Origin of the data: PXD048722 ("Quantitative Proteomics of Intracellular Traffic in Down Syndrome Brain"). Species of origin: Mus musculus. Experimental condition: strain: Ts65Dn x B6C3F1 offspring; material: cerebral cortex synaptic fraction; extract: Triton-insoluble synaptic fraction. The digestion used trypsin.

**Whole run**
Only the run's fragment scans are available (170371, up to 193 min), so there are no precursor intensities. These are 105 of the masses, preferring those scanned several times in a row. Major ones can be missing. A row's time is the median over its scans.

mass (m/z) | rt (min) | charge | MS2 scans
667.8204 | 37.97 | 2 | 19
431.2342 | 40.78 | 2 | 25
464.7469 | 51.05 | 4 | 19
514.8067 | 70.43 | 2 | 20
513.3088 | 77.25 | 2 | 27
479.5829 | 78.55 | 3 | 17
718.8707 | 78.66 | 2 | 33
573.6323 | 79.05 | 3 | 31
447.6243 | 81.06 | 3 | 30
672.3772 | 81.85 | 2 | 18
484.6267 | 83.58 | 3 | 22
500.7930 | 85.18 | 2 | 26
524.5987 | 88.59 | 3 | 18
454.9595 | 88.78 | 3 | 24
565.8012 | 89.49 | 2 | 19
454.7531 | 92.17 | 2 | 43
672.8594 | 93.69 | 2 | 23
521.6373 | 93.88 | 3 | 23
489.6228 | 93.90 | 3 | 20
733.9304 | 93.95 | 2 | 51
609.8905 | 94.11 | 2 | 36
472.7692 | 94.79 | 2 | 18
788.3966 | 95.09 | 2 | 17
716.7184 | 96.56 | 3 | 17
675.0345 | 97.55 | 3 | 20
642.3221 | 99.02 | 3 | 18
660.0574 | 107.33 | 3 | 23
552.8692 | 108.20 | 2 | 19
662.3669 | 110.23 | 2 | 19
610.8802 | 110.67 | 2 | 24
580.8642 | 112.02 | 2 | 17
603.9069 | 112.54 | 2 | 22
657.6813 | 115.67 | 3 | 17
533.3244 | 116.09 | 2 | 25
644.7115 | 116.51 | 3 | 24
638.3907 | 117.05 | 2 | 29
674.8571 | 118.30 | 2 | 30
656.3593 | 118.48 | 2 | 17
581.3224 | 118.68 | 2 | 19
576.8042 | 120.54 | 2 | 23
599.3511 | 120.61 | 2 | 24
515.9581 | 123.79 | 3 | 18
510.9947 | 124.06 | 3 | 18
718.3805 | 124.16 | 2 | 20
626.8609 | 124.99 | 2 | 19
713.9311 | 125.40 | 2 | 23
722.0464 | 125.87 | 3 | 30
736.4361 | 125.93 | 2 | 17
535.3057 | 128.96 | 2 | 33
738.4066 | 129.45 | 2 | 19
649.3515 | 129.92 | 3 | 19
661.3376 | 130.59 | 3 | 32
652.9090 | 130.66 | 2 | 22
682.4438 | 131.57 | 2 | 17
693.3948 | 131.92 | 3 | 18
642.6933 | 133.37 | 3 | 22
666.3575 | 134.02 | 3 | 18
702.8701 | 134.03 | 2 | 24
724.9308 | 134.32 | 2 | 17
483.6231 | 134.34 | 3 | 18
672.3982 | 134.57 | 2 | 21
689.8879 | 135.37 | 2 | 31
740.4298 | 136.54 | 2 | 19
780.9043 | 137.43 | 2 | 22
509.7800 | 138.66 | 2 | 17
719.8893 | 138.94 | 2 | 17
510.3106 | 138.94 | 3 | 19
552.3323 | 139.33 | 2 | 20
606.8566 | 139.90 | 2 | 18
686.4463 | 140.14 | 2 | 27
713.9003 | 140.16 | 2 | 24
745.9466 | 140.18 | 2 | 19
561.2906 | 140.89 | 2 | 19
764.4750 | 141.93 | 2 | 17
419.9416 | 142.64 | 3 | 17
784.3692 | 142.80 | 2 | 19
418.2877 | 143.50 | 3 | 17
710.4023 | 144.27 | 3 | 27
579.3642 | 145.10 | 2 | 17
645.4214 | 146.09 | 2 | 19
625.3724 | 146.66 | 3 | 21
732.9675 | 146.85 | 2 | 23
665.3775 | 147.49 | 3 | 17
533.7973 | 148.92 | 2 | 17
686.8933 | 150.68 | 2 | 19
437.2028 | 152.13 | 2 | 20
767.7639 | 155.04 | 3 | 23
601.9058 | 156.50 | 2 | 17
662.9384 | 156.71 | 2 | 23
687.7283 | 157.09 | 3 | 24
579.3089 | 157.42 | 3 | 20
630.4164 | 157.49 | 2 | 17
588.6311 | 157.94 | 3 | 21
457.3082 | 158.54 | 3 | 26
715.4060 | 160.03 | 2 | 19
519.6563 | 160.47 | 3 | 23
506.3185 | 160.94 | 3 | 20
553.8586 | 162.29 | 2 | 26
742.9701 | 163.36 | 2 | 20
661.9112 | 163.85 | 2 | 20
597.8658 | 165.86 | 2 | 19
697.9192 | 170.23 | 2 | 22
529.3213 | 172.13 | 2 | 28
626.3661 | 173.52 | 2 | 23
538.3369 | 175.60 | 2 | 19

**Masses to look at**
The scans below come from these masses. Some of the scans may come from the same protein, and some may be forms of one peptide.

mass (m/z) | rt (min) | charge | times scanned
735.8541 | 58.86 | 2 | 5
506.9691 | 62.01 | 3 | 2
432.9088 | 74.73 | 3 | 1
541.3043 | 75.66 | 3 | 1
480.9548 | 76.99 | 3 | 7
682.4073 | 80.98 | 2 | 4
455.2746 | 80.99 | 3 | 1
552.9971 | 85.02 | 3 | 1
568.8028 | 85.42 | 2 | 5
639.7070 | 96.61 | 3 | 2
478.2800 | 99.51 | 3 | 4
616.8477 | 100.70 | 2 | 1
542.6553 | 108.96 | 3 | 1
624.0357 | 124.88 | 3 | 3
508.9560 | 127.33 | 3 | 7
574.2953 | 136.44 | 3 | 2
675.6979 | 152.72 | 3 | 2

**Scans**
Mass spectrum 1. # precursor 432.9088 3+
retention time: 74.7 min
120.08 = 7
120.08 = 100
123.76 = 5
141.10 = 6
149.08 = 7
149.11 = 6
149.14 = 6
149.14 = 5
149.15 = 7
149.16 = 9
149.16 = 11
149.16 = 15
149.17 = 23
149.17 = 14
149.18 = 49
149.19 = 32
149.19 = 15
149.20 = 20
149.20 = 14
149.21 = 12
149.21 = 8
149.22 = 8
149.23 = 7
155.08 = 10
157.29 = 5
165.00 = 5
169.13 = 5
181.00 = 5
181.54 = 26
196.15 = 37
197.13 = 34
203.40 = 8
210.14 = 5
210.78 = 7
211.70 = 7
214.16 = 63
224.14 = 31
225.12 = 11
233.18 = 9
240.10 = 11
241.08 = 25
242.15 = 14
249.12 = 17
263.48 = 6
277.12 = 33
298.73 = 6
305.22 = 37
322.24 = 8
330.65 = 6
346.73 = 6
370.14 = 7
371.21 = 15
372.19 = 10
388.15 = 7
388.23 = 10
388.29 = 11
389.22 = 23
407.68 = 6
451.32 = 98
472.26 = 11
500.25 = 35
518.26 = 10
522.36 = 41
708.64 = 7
Fragment assignments:
immonium F: 120.08
a2: 214.16
b2-H2O: 224.14
b2-NH3: 225.12
b2: 242.15
int. FE-CO: 249.12
int. FE: 277.12
intact tag: 305.22
b3-H2O: 371.21
b3-NH3: 372.19
b3: 389.22
y1: 451.32
b4-H2O: 500.25
b4: 518.26
y2: 522.36
Matches: {"QLFEEQAK[TMTpro]": 0.99}
From: Lysine--tRNA ligase (Kars1, Q99MN1)

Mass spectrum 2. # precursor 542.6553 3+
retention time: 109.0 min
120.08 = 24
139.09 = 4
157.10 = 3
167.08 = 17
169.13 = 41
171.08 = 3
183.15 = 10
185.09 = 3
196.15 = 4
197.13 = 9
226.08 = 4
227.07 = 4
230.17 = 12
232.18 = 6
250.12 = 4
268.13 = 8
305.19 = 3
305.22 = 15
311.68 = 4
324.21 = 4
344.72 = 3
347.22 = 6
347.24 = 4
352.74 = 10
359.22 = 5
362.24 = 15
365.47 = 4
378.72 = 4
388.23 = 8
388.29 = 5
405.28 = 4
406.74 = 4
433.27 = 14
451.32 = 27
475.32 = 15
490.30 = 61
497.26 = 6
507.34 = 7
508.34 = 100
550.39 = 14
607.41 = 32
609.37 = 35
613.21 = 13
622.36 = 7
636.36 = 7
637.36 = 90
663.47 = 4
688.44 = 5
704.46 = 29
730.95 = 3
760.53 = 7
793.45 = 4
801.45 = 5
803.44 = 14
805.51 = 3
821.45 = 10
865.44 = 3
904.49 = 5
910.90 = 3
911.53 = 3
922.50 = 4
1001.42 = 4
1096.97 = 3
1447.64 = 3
Fragment assignments:
immonium F: 120.08
int. VG: 157.10
int. PS-H2O: 167.08
int. PV-CO: 169.13
int. PS: 185.09
int. PV: 197.13
intact tag: 305.22
y4++: 352.74
b1: 362.24
a2: 405.28
b2: 433.27
y1: 451.32
b3: 490.30
y2: 508.34
y3: 607.41
a4: 609.37
b4: 637.36
y4: 704.46
a6: 793.45
b6-H2O: 803.44
y5: 805.51
b6: 821.45
b7-H2O: 904.49
b7: 922.50
Matches: {"[TMTpro]-GAGFPSTPVGK[TMTpro]": 0.99}
From: Protein LSM14 homolog B (Lsm14b, Q8CGC4)
Looks chimeric with: [TMTpro]-GIM[Oxidation]ENPIVK[TMTpro]/3 at m/z 542.32, with b2 475.32, y2 550.39, b3 622.36, y3 663.47, y4 760.53, b5 865.44

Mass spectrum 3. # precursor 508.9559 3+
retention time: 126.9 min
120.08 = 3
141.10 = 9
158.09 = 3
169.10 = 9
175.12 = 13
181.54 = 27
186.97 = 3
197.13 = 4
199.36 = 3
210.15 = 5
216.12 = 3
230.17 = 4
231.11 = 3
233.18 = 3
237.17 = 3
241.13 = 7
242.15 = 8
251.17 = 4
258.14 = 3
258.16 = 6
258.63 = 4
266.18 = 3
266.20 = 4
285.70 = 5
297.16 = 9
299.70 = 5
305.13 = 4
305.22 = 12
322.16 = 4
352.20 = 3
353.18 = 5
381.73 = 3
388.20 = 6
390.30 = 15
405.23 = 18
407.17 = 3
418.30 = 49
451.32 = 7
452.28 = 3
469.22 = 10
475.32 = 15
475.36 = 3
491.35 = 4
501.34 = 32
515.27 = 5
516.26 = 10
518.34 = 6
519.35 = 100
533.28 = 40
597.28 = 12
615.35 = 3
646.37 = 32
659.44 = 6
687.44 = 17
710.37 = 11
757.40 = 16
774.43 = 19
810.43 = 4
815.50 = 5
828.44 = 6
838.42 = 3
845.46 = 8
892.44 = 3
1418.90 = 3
Fragment assignments:
immonium F: 120.08
int. PA-CO: 141.10
y1-NH3: 158.09
int. PA: 169.10
y1: 175.12
int. QL: 242.15
y2-CH4SO: 258.16
int. PAQ: 297.16
y2-NH3: 305.13
intact tag: 305.22
y2: 322.16
a1: 390.30
y3-CH4SO: 405.23
b1: 418.30
y3: 469.22
a2: 491.35
b2-H2O: 501.34
b2: 519.35
y4-CH4SO: 533.28
y4: 597.28
y5-CH4SO: 646.37
a4: 659.44
b4: 687.44
y5: 710.37
y6-CH4SO: 774.43
b5: 815.50
y6: 838.42
y7-CH4SO: 845.46
y7-NH3: 892.44
Matches: {"[TMTpro]-LTPAQLQFM[Oxidation]R": 0.99}
From: Cytochrome c oxidase assembly factor 3 homolog, mitochondrial (Coa3, Q9D2R6)

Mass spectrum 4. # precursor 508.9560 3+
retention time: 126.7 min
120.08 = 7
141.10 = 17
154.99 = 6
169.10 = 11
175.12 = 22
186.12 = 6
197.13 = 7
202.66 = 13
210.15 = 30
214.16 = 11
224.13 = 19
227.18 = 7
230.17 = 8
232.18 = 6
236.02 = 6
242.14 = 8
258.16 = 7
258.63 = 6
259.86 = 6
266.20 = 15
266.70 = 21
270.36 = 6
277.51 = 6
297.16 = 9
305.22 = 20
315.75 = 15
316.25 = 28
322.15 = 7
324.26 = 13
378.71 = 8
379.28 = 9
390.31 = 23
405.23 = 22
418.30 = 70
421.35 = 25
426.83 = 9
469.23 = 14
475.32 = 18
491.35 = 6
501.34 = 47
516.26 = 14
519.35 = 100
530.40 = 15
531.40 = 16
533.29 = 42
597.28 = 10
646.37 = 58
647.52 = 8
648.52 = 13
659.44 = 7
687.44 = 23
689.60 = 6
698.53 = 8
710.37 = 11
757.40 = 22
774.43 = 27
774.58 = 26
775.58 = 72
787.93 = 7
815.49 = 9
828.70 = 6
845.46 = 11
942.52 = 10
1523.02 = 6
The same precursor as scan 3 and at about the same time. Shared peaks include scan 3's b2, b4, b5, y1, y2, y3, y4 and y5.
Fragment assignments:
immonium F: 120.08
y1: 175.12
y2-CH4SO: 258.16
int. PAQ: 297.16
intact tag: 305.22
y2: 322.15
a1: 390.31
y3-CH4SO: 405.23
b1: 418.30
y3: 469.23
a2: 491.35
b2-H2O: 501.34
b2: 519.35
y4-CH4SO: 533.29
y4: 597.28
y5-CH4SO: 646.37
a4: 659.44
b4: 687.44
y5: 710.37
y6-CH4SO: 774.43
b5: 815.49
y7-CH4SO: 845.46
y8-CH4SO: 942.52
Matches: {"[TMTpro]-LTPAQLQFM[Oxidation]R": 0.99}
From: Cytochrome c oxidase assembly factor 3 homolog, mitochondrial (Coa3, Q9D2R6)

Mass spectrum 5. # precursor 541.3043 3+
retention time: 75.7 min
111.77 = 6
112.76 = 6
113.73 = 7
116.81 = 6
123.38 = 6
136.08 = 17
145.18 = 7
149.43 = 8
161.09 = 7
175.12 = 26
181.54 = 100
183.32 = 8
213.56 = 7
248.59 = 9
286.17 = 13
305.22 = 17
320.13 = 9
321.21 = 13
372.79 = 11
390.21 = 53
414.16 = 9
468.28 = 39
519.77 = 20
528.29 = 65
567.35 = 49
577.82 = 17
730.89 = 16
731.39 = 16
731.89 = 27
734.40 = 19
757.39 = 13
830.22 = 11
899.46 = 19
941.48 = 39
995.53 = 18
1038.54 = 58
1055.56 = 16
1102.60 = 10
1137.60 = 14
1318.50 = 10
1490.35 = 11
Fragment assignments:
immonium Y: 136.08
y1: 175.12
intact tag: 305.22
y4: 390.21
b1: 468.28
y10-NH3++: 519.77
y10++: 528.29
b2: 567.35
y11++: 577.82
y7-NH3: 757.39
y9-NH3: 941.48
y10-NH3: 1038.54
y10: 1055.56
y11-NH3: 1137.60
Matches: {"[TMTpro]-YVPPSLRDGASR": 0.90}
From: Eukaryotic translation initiation factor 3 subunit G (Eif3g, Q9Z1D1)

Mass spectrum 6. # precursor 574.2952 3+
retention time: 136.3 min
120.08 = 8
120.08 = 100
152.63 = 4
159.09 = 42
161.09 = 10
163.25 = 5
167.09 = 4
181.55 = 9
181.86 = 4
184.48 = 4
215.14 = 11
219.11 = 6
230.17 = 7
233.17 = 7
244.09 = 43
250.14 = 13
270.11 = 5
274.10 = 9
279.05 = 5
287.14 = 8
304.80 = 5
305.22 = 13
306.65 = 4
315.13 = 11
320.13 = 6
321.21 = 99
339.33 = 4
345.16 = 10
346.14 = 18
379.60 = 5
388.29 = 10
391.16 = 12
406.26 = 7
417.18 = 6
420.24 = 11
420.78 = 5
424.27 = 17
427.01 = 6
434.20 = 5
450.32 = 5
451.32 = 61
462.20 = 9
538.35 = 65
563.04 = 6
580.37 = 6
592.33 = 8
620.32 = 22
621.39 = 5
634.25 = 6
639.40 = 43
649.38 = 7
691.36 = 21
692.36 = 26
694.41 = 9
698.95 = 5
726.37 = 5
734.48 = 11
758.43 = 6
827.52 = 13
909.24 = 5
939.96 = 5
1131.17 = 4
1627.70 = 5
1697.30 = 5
Fragment assignments:
immonium F: 120.08
b3: 244.09
int. GDT: 274.10
a4: 287.14
intact tag: 305.22
b4: 315.13
int. FGD: 320.13
int. GDAF: 391.16
a5: 434.20
y1: 451.32
b5: 462.20
y2: 538.35
y3-H2O: 621.39
b7: 634.25
y3: 639.40
y4-H2O: 734.48
Matches: {"AGDAFGDTSFLTSK[TMTpro]": 0.99}
From: Cdc42 effector protein 4 (Cdc42ep4, Q9JM96)

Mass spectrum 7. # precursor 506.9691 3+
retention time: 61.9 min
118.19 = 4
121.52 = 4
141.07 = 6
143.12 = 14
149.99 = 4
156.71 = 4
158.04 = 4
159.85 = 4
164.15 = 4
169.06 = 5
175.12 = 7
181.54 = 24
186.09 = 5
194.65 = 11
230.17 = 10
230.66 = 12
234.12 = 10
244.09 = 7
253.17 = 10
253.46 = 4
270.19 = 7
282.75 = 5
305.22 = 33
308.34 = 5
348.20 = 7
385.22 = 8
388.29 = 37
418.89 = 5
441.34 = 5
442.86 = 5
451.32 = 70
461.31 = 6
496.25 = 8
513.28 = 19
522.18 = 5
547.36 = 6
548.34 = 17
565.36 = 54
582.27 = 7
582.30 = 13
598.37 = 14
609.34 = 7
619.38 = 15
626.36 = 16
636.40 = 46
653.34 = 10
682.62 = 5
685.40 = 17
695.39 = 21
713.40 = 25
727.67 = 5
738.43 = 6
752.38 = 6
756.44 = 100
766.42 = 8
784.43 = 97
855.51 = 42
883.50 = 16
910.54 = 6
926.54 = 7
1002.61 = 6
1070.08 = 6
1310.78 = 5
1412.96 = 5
Fragment assignments:
int. AN: 186.09
int. DQ: 244.09
b2-NH3: 253.17
b2: 270.19
intact tag: 305.22
b6-H2O++: 348.20
b3: 385.22
y1: 451.32
b4-NH3: 496.25
b4: 513.28
y2-H2O: 547.36
y2-NH3: 548.34
y2: 565.36
a5: 598.37
b5-NH3: 609.34
y3-NH3: 619.38
b5: 626.36
y3: 636.40
a6: 685.40
b6-H2O: 695.39
b6: 713.40
a7: 756.44
b7-H2O: 766.42
b7: 784.43
a8: 855.51
b8: 883.50
Matches: {"IRDQLSAVANK[TMTpro]": 0.99}
From: COMM domain-containing protein 9 (Commd9, Q8K2Q0)

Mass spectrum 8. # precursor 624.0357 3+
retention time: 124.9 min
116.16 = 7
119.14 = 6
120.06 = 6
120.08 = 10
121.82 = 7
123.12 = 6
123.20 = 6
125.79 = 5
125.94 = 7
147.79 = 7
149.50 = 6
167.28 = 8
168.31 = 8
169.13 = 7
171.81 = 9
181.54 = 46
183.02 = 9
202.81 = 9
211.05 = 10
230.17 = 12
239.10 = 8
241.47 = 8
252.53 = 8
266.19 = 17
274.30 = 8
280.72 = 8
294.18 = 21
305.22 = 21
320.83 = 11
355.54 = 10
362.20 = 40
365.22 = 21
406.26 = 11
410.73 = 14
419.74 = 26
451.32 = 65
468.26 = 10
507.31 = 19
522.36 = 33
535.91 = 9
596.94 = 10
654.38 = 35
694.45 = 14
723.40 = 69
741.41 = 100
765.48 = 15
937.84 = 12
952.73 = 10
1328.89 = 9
Fragment assignments:
immonium F: 120.08
int. PPV: 294.18
intact tag: 305.22
int. PPVA: 365.22
b1: 406.26
y1: 451.32
b2: 507.31
y2: 522.36
b3: 654.38
y4: 694.45
b4-H2O: 723.40
b4: 741.41
y5: 765.48
Matches: {"[TMTpro]-TTFSPPVAAATAK[TMTpro]": 0.99}
From: Rap1 GTPase-activating protein 2 (Rap1gap2, Q5SVL6)

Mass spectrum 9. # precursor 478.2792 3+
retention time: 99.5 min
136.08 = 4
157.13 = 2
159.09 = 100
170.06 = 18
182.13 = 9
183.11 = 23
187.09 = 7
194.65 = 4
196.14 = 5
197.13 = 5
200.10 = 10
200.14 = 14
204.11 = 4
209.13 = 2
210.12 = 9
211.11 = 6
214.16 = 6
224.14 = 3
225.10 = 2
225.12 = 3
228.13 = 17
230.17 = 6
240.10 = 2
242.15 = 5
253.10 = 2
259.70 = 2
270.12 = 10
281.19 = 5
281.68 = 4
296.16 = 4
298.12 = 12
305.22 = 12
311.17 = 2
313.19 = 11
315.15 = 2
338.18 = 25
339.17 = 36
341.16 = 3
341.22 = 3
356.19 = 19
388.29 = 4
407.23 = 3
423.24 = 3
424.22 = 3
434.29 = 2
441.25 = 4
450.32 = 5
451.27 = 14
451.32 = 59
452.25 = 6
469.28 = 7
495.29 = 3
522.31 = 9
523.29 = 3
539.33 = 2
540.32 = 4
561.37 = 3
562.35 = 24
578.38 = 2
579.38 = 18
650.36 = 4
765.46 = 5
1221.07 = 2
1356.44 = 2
Fragment assignments:
immonium W: 159.09
int. AQ: 200.10
a2: 200.14
b2-H2O: 210.12
b2-NH3: 211.11
int. QL-CO: 214.16
b2: 228.13
int. QL: 242.15
y2-NH3++: 281.68
intact tag: 305.22
int. QLA: 313.19
int. QW: 315.15
b3-H2O: 338.18
b3-NH3: 339.17
int. VQL: 341.22
b3: 356.19
y1-NH3: 434.29
int. QLAQ: 441.25
b4-H2O: 451.27
y1: 451.32
b4-NH3: 452.25
b4: 469.28
b5-H2O: 522.31
b5-NH3: 523.29
b5: 540.32
y2-H2O: 561.37
y2-NH3: 562.35
y2: 579.38
b6-H2O: 650.36
y3: 765.46
Matches: {"QVQLAQWQK[TMTpro]": 0.99}
From: Cytochrome c oxidase assembly factor 3 homolog, mitochondrial (Coa3, Q9D2R6)

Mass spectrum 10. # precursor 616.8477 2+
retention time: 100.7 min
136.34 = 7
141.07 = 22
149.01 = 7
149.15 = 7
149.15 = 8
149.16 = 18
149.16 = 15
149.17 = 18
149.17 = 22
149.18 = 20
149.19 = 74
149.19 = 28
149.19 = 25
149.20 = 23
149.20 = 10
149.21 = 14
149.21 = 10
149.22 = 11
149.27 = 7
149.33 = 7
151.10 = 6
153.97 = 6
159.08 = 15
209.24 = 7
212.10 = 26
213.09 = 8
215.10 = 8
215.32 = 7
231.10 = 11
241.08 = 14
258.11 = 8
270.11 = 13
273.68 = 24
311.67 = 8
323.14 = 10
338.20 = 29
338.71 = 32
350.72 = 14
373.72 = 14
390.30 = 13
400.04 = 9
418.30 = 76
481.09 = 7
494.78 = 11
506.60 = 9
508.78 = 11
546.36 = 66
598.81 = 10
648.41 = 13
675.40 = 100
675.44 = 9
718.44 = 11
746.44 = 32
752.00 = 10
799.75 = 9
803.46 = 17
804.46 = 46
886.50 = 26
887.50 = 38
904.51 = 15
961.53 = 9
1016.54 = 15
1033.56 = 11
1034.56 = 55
Fragment assignments: no assignments
Matches: unknown

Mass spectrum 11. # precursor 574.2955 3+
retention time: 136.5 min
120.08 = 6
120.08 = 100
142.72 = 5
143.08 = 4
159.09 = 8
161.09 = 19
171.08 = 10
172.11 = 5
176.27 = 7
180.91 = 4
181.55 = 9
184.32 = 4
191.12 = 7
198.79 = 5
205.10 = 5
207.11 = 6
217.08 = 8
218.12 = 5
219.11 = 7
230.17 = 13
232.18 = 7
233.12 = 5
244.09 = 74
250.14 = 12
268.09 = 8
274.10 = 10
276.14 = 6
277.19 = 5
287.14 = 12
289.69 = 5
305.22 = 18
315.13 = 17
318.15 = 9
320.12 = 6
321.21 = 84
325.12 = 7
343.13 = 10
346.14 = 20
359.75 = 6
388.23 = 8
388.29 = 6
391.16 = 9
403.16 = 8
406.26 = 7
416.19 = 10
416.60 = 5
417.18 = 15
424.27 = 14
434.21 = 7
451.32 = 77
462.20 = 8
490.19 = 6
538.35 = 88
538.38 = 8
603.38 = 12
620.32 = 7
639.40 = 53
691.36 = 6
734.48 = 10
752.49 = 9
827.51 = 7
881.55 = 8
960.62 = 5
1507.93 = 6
The same precursor as scan 6 and at about the same time. Recurring here: that scan's b3, b4, b5, y1, y2 and y3.
Fragment assignments:
immonium F: 120.08
int. AF-CO: 191.12
int. FG: 205.10
int. DT: 217.08
int. AF: 219.11
b3: 244.09
int. GDT: 274.10
int. AFG: 276.14
a4: 287.14
intact tag: 305.22
b4: 315.13
int. FGD: 320.12
int. GDAF: 391.16
a5: 434.21
y1: 451.32
b5: 462.20
y2: 538.35
y3: 639.40
y4-H2O: 734.48
y4: 752.49
y5-H2O: 881.55
Matches: {"AGDAFGDTSFLTSK[TMTpro]": 0.99}
From: Cdc42 effector protein 4 (Cdc42ep4, Q9JM96)

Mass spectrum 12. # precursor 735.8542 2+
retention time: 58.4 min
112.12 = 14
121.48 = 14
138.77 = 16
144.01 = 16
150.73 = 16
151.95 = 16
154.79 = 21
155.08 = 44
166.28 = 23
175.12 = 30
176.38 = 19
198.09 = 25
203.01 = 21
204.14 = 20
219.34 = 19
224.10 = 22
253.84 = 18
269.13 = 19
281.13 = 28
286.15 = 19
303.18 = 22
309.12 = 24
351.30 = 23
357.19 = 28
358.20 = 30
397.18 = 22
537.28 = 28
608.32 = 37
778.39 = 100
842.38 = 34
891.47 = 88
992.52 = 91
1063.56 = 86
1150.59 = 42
Fragment assignments: no assignments
Matches: unassigned

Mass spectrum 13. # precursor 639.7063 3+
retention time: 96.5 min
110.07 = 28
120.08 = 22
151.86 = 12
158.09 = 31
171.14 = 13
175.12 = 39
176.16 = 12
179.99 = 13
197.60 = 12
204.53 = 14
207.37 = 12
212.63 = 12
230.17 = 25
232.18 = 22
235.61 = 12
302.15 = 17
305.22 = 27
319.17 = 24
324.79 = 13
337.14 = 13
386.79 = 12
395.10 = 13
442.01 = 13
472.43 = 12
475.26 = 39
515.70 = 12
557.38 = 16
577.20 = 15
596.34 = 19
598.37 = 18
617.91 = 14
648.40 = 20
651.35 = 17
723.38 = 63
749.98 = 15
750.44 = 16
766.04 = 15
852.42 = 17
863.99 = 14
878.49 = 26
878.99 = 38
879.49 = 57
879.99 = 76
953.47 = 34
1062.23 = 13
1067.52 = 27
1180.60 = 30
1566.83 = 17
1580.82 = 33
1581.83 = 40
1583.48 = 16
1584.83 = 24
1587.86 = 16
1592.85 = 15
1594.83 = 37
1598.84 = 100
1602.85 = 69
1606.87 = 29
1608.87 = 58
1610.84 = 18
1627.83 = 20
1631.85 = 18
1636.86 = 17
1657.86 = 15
Fragment assignments:
immonium F: 120.08
y1-NH3: 158.09
y1: 175.12
y3-NH3: 302.15
intact tag: 305.22
y3: 319.17
y5: 475.26
b6++: 648.40
y7: 723.38
b8++: 750.44
y8: 852.42
y9: 953.47
y10: 1067.52
y11: 1180.60
Matches: {"[TMTpro]-K[TMTpro]LNTETFGVSGR": 0.99}
From: Protein LSM14 homolog B (Lsm14b, Q8CGC4)

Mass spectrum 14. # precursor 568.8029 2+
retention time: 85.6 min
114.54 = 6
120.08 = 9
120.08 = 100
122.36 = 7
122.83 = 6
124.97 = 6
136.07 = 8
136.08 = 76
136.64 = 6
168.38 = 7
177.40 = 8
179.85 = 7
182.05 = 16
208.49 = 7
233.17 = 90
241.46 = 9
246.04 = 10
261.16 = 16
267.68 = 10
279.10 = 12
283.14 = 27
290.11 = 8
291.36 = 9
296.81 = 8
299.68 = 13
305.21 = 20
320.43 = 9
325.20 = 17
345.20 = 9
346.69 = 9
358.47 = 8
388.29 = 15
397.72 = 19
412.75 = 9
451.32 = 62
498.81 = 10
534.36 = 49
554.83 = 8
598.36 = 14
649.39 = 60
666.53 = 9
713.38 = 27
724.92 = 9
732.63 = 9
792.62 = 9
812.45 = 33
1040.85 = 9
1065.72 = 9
Fragment assignments: no assignments
Matches: no reliable match

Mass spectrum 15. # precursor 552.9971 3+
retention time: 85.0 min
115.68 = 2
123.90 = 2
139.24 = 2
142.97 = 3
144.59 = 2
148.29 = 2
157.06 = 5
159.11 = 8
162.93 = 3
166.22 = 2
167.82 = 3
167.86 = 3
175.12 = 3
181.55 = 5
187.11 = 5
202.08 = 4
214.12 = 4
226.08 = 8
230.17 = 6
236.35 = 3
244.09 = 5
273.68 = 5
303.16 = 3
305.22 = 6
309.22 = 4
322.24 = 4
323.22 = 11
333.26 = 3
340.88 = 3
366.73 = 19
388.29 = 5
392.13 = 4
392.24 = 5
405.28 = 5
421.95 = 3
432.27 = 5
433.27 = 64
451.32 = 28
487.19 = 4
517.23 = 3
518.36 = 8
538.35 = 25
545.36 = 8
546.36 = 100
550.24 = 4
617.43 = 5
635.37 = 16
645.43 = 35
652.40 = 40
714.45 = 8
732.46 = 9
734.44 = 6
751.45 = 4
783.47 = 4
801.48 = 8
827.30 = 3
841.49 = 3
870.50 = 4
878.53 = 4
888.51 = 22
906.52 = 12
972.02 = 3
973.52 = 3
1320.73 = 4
Fragment assignments:
int. VS-CO: 159.11
int. VS: 187.11
int. NS: 202.08
int. VN: 214.12
intact tag: 305.22
a1: 405.28
b1: 433.27
y1: 451.32
a2: 518.36
y2: 538.35
b2: 546.36
a3: 617.43
y3-NH3: 635.37
b3: 645.43
y3: 652.40
b4-H2O: 714.45
b4: 732.46
y4-NH3: 734.44
b5-H2O: 801.48
a6: 878.53
b6-H2O: 888.51
b6: 906.52
Matches: {"[TMTpro]-QLVSSSVNSK[TMTpro]": 0.99}
From: Cdc42 effector protein 4 (Cdc42ep4, Q9JM96)

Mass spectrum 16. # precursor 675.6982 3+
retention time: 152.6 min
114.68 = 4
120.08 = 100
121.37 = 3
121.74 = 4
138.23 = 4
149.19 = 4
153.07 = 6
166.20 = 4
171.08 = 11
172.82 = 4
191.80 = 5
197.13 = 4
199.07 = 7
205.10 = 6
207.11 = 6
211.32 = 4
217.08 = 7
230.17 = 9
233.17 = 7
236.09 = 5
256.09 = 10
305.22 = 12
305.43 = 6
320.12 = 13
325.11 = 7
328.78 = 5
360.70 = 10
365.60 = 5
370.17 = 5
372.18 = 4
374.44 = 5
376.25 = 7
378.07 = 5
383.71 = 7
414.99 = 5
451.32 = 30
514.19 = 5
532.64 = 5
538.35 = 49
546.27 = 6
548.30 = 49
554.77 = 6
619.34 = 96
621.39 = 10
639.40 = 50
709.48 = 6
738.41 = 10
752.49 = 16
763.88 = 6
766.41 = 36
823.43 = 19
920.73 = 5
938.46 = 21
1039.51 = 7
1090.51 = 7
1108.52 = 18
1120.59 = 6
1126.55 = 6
Against scan 11, the neutral mass is about 304.21 Da heavier. The peaks in common include that scan's y1, y2, y3 and y4. Shifted by that mass: that scan's b3 to 548.30, b4 to 619.34, b5 to 766.41.
Fragment assignments:
immonium F: 120.08
int. DT-H2O: 199.07
int. FG: 205.10
int. DT: 217.08
intact tag: 305.22
int. FGD: 320.12
b1: 376.25
y1: 451.32
y2: 538.35
b3: 548.30
b4: 619.34
y3-H2O: 621.39
y3: 639.40
a5: 738.41
y4: 752.49
b5: 766.41
b6: 823.43
b7: 938.46
b8: 1039.51
b9-H2O: 1108.52
Matches: {"[TMTpro]-AGDAFGDTSFLTSK[TMTpro]": 0.99}
From: Cdc42 effector protein 4 (Cdc42ep4, Q9JM96)

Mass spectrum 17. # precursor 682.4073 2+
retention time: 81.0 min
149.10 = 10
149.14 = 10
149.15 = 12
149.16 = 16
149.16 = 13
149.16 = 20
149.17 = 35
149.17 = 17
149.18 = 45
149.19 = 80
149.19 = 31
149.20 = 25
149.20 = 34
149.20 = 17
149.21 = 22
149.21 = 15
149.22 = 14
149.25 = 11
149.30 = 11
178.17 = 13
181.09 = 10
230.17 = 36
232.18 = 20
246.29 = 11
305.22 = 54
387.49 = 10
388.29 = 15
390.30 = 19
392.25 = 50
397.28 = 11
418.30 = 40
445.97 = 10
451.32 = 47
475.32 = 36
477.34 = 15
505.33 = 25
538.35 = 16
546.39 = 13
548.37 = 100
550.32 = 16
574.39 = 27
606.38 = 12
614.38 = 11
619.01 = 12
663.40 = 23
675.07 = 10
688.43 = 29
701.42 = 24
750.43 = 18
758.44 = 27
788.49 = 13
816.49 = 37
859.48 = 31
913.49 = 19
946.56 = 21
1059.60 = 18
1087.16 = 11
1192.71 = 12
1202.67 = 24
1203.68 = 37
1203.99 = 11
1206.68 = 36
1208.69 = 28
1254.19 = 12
Fragment assignments:
intact tag: 305.22
b1: 392.25
y1: 451.32
a2: 477.34
b2: 505.33
b3: 606.38
y2: 614.38
b4: 663.40
y3: 701.42
b5: 750.43
y4: 758.44
y5: 859.48
b6: 913.49
Matches: {"[TMTpro]-SITGSYK[TMTpro]": 0.99}
From: Lysine--tRNA ligase (Kars1, Q99MN1)
Looks chimeric with: [TMTpro]-IGVNQPK[TMTpro]/2 at m/z 682.43, with b2 475.32, y2 548.37, b3 574.39, b4 688.43, b5 816.49, y6 946.56

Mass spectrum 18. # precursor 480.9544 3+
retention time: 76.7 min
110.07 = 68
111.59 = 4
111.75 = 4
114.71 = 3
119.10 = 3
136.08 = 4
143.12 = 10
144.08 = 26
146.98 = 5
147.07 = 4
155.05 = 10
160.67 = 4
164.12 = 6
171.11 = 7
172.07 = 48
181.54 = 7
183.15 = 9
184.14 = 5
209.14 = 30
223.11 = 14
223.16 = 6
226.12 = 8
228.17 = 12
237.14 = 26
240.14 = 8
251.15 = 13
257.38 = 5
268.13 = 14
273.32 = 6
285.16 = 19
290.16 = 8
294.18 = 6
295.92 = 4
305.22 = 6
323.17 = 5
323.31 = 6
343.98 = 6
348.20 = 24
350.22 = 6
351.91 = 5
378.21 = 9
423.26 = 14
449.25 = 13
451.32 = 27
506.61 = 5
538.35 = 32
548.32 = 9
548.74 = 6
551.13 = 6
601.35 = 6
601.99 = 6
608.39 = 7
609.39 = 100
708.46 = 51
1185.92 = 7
Fragment assignments: no assignments
Matches: none found

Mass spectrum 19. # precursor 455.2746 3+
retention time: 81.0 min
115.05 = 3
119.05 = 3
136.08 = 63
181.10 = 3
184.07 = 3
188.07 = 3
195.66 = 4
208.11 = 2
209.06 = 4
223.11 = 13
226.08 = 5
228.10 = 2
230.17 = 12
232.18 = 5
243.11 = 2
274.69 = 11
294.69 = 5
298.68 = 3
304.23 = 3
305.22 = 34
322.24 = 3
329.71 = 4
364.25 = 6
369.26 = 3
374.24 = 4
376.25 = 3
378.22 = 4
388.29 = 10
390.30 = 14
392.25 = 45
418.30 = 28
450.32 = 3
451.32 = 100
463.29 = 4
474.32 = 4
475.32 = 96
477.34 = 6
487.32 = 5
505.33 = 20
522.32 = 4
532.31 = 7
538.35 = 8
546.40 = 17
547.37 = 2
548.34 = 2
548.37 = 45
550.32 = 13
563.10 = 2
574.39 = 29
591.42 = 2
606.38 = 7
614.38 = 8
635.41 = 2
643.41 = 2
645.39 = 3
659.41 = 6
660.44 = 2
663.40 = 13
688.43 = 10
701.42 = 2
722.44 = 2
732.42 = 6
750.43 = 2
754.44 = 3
The same neutral mass as scan 17, in a different charge state and at about the same time. Shared peaks include scan 17's b1, b2, b3, b4, b5, y1, y2 and y3.
Fragment assignments:
immonium Y: 136.08
intact tag: 305.22
a1: 364.25
b1: 392.25
y1: 451.32
a2: 477.34
b2-H2O: 487.32
b2: 505.33
b3: 606.38
y2: 614.38
a4: 635.41
b4-H2O: 645.39
b4: 663.40
y3: 701.42
a5: 722.44
b5-H2O: 732.42
b5: 750.43
Matches: {"[TMTpro]-SITGSYK[TMTpro]": 0.99}
From: Lysine--tRNA ligase (Kars1, Q99MN1)

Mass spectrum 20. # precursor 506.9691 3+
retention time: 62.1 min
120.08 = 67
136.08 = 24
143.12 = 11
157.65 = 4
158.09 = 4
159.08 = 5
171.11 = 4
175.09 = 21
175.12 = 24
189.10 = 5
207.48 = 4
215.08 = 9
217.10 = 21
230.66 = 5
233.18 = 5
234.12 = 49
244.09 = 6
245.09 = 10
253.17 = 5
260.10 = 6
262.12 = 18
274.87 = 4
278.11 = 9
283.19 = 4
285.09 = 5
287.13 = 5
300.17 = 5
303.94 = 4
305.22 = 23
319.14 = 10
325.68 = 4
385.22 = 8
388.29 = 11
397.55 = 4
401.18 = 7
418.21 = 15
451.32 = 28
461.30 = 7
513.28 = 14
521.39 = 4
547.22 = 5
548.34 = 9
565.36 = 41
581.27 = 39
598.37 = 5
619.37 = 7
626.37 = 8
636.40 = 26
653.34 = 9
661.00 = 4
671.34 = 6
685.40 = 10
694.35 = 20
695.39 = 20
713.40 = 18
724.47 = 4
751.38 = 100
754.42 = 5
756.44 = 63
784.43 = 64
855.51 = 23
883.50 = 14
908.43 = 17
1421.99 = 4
Same precursor as scan 7 and at about the same time. The peaks in common include that scan's b4, b5, b6, b7, b8, y1, y2 and y3.
Fragment assignments:
b2-NH3: 253.17
y2++: 283.19
intact tag: 305.22
b3: 385.22
y1: 451.32
b4: 513.28
y2-NH3: 548.34
y2: 565.36
a5: 598.37
y3-NH3: 619.37
b5: 626.37
y3: 636.40
a6: 685.40
b6-H2O: 695.39
b6: 713.40
a7: 756.44
b7: 784.43
a8: 855.51
b8: 883.50
Matches: {"IRDQLSAVANK[TMTpro]": 0.99}
From: COMM domain-containing protein 9 (Commd9, Q8K2Q0)

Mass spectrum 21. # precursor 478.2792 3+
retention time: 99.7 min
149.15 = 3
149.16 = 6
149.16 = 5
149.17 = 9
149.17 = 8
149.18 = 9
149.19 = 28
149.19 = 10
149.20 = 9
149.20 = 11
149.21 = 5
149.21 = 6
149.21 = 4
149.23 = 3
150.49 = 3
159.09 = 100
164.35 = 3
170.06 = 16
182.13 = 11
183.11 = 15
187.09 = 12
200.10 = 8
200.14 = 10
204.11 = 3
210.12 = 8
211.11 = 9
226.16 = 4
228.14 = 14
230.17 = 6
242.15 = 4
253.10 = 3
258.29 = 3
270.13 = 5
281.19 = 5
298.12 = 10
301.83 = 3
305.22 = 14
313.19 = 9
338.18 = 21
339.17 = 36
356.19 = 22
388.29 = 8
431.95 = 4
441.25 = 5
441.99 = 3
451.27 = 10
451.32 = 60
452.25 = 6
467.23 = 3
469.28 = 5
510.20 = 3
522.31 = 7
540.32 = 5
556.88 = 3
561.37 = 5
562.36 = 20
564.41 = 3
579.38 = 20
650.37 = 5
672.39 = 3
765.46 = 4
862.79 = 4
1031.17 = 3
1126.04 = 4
Same precursor as scan 9 and at about the same time. Shared peaks include scan 9's b2, b3, b4, b5, y1, y2 and y3.
Fragment assignments:
immonium W: 159.09
int. AQ: 200.10
a2: 200.14
b2-H2O: 210.12
b2-NH3: 211.11
y1++: 226.16
b2: 228.14
int. QL: 242.15
intact tag: 305.22
int. QLA: 313.19
b3-H2O: 338.18
b3-NH3: 339.17
b3: 356.19
int. QLAQ: 441.25
b4-H2O: 451.27
y1: 451.32
b4-NH3: 452.25
b4: 469.28
b5-H2O: 522.31
b5: 540.32
y2-H2O: 561.37
y2-NH3: 562.36
y2: 579.38
b6-H2O: 650.37
y3: 765.46
Matches: {"QVQLAQWQK[TMTpro]": 0.99}
From: Cytochrome c oxidase assembly factor 3 homolog, mitochondrial (Coa3, Q9D2R6)

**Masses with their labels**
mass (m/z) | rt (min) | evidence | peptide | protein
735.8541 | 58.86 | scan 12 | unlabelled | -
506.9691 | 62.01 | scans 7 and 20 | IRDQLSAVANK[TMTpro] | Commd9
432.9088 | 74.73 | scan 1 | QLFEEQAK[TMTpro] | Kars1
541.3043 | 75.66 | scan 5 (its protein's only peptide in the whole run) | [TMTpro]-YVPPSLRDGASR | Eif3g (rests on one peptide)
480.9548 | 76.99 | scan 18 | unlabelled | -
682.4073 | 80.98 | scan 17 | [TMTpro]-SITGSYK[TMTpro] | Kars1
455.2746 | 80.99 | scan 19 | [TMTpro]-SITGSYK[TMTpro] | Kars1
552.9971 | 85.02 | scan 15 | [TMTpro]-QLVSSSVNSK[TMTpro] | Cdc42ep4
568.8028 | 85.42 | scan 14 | unlabelled | -
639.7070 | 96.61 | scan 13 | [TMTpro]-K[TMTpro]LNTETFGVSGR | Lsm14b
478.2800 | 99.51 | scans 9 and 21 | QVQLAQWQK[TMTpro] | Coa3
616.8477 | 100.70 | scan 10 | unlabelled | -
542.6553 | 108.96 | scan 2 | [TMTpro]-GAGFPSTPVGK[TMTpro] | Lsm14b
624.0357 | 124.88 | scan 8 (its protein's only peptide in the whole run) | [TMTpro]-TTFSPPVAAATAK[TMTpro] | Rap1gap2 (rests on one peptide)
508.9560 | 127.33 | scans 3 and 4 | [TMTpro]-LTPAQLQFM[Oxidation]R | Coa3
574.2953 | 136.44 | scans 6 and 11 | AGDAFGDTSFLTSK[TMTpro] | Cdc42ep4
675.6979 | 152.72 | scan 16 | [TMTpro]-AGDAFGDTSFLTSK[TMTpro] | Cdc42ep4

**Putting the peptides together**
- Scans 1, 17 and 19: 2 peptides of Lysine--tRNA ligase (Kars1, Q99MN1). These scans cover residues 362-368 and 508-515 of its 595 residues.
- Scans 2 and 13: 2 peptides of Protein LSM14 homolog B (Lsm14b, Q8CGC4). These scans cover residues 143-153 and 340-351 of its 385 residues.
- Scans 3, 4, 9 and 21: 2 peptides of Cytochrome c oxidase assembly factor 3 homolog, mitochondrial (Coa3, Q9D2R6). These scans cover residues 30-48 of its 108 residues.
- Scans 6, 11, 15 and 16: 2 peptides of Cdc42 effector protein 4 (Cdc42ep4, Q9JM96). These scans cover residues 6-15 and 43-56 of its 349 residues.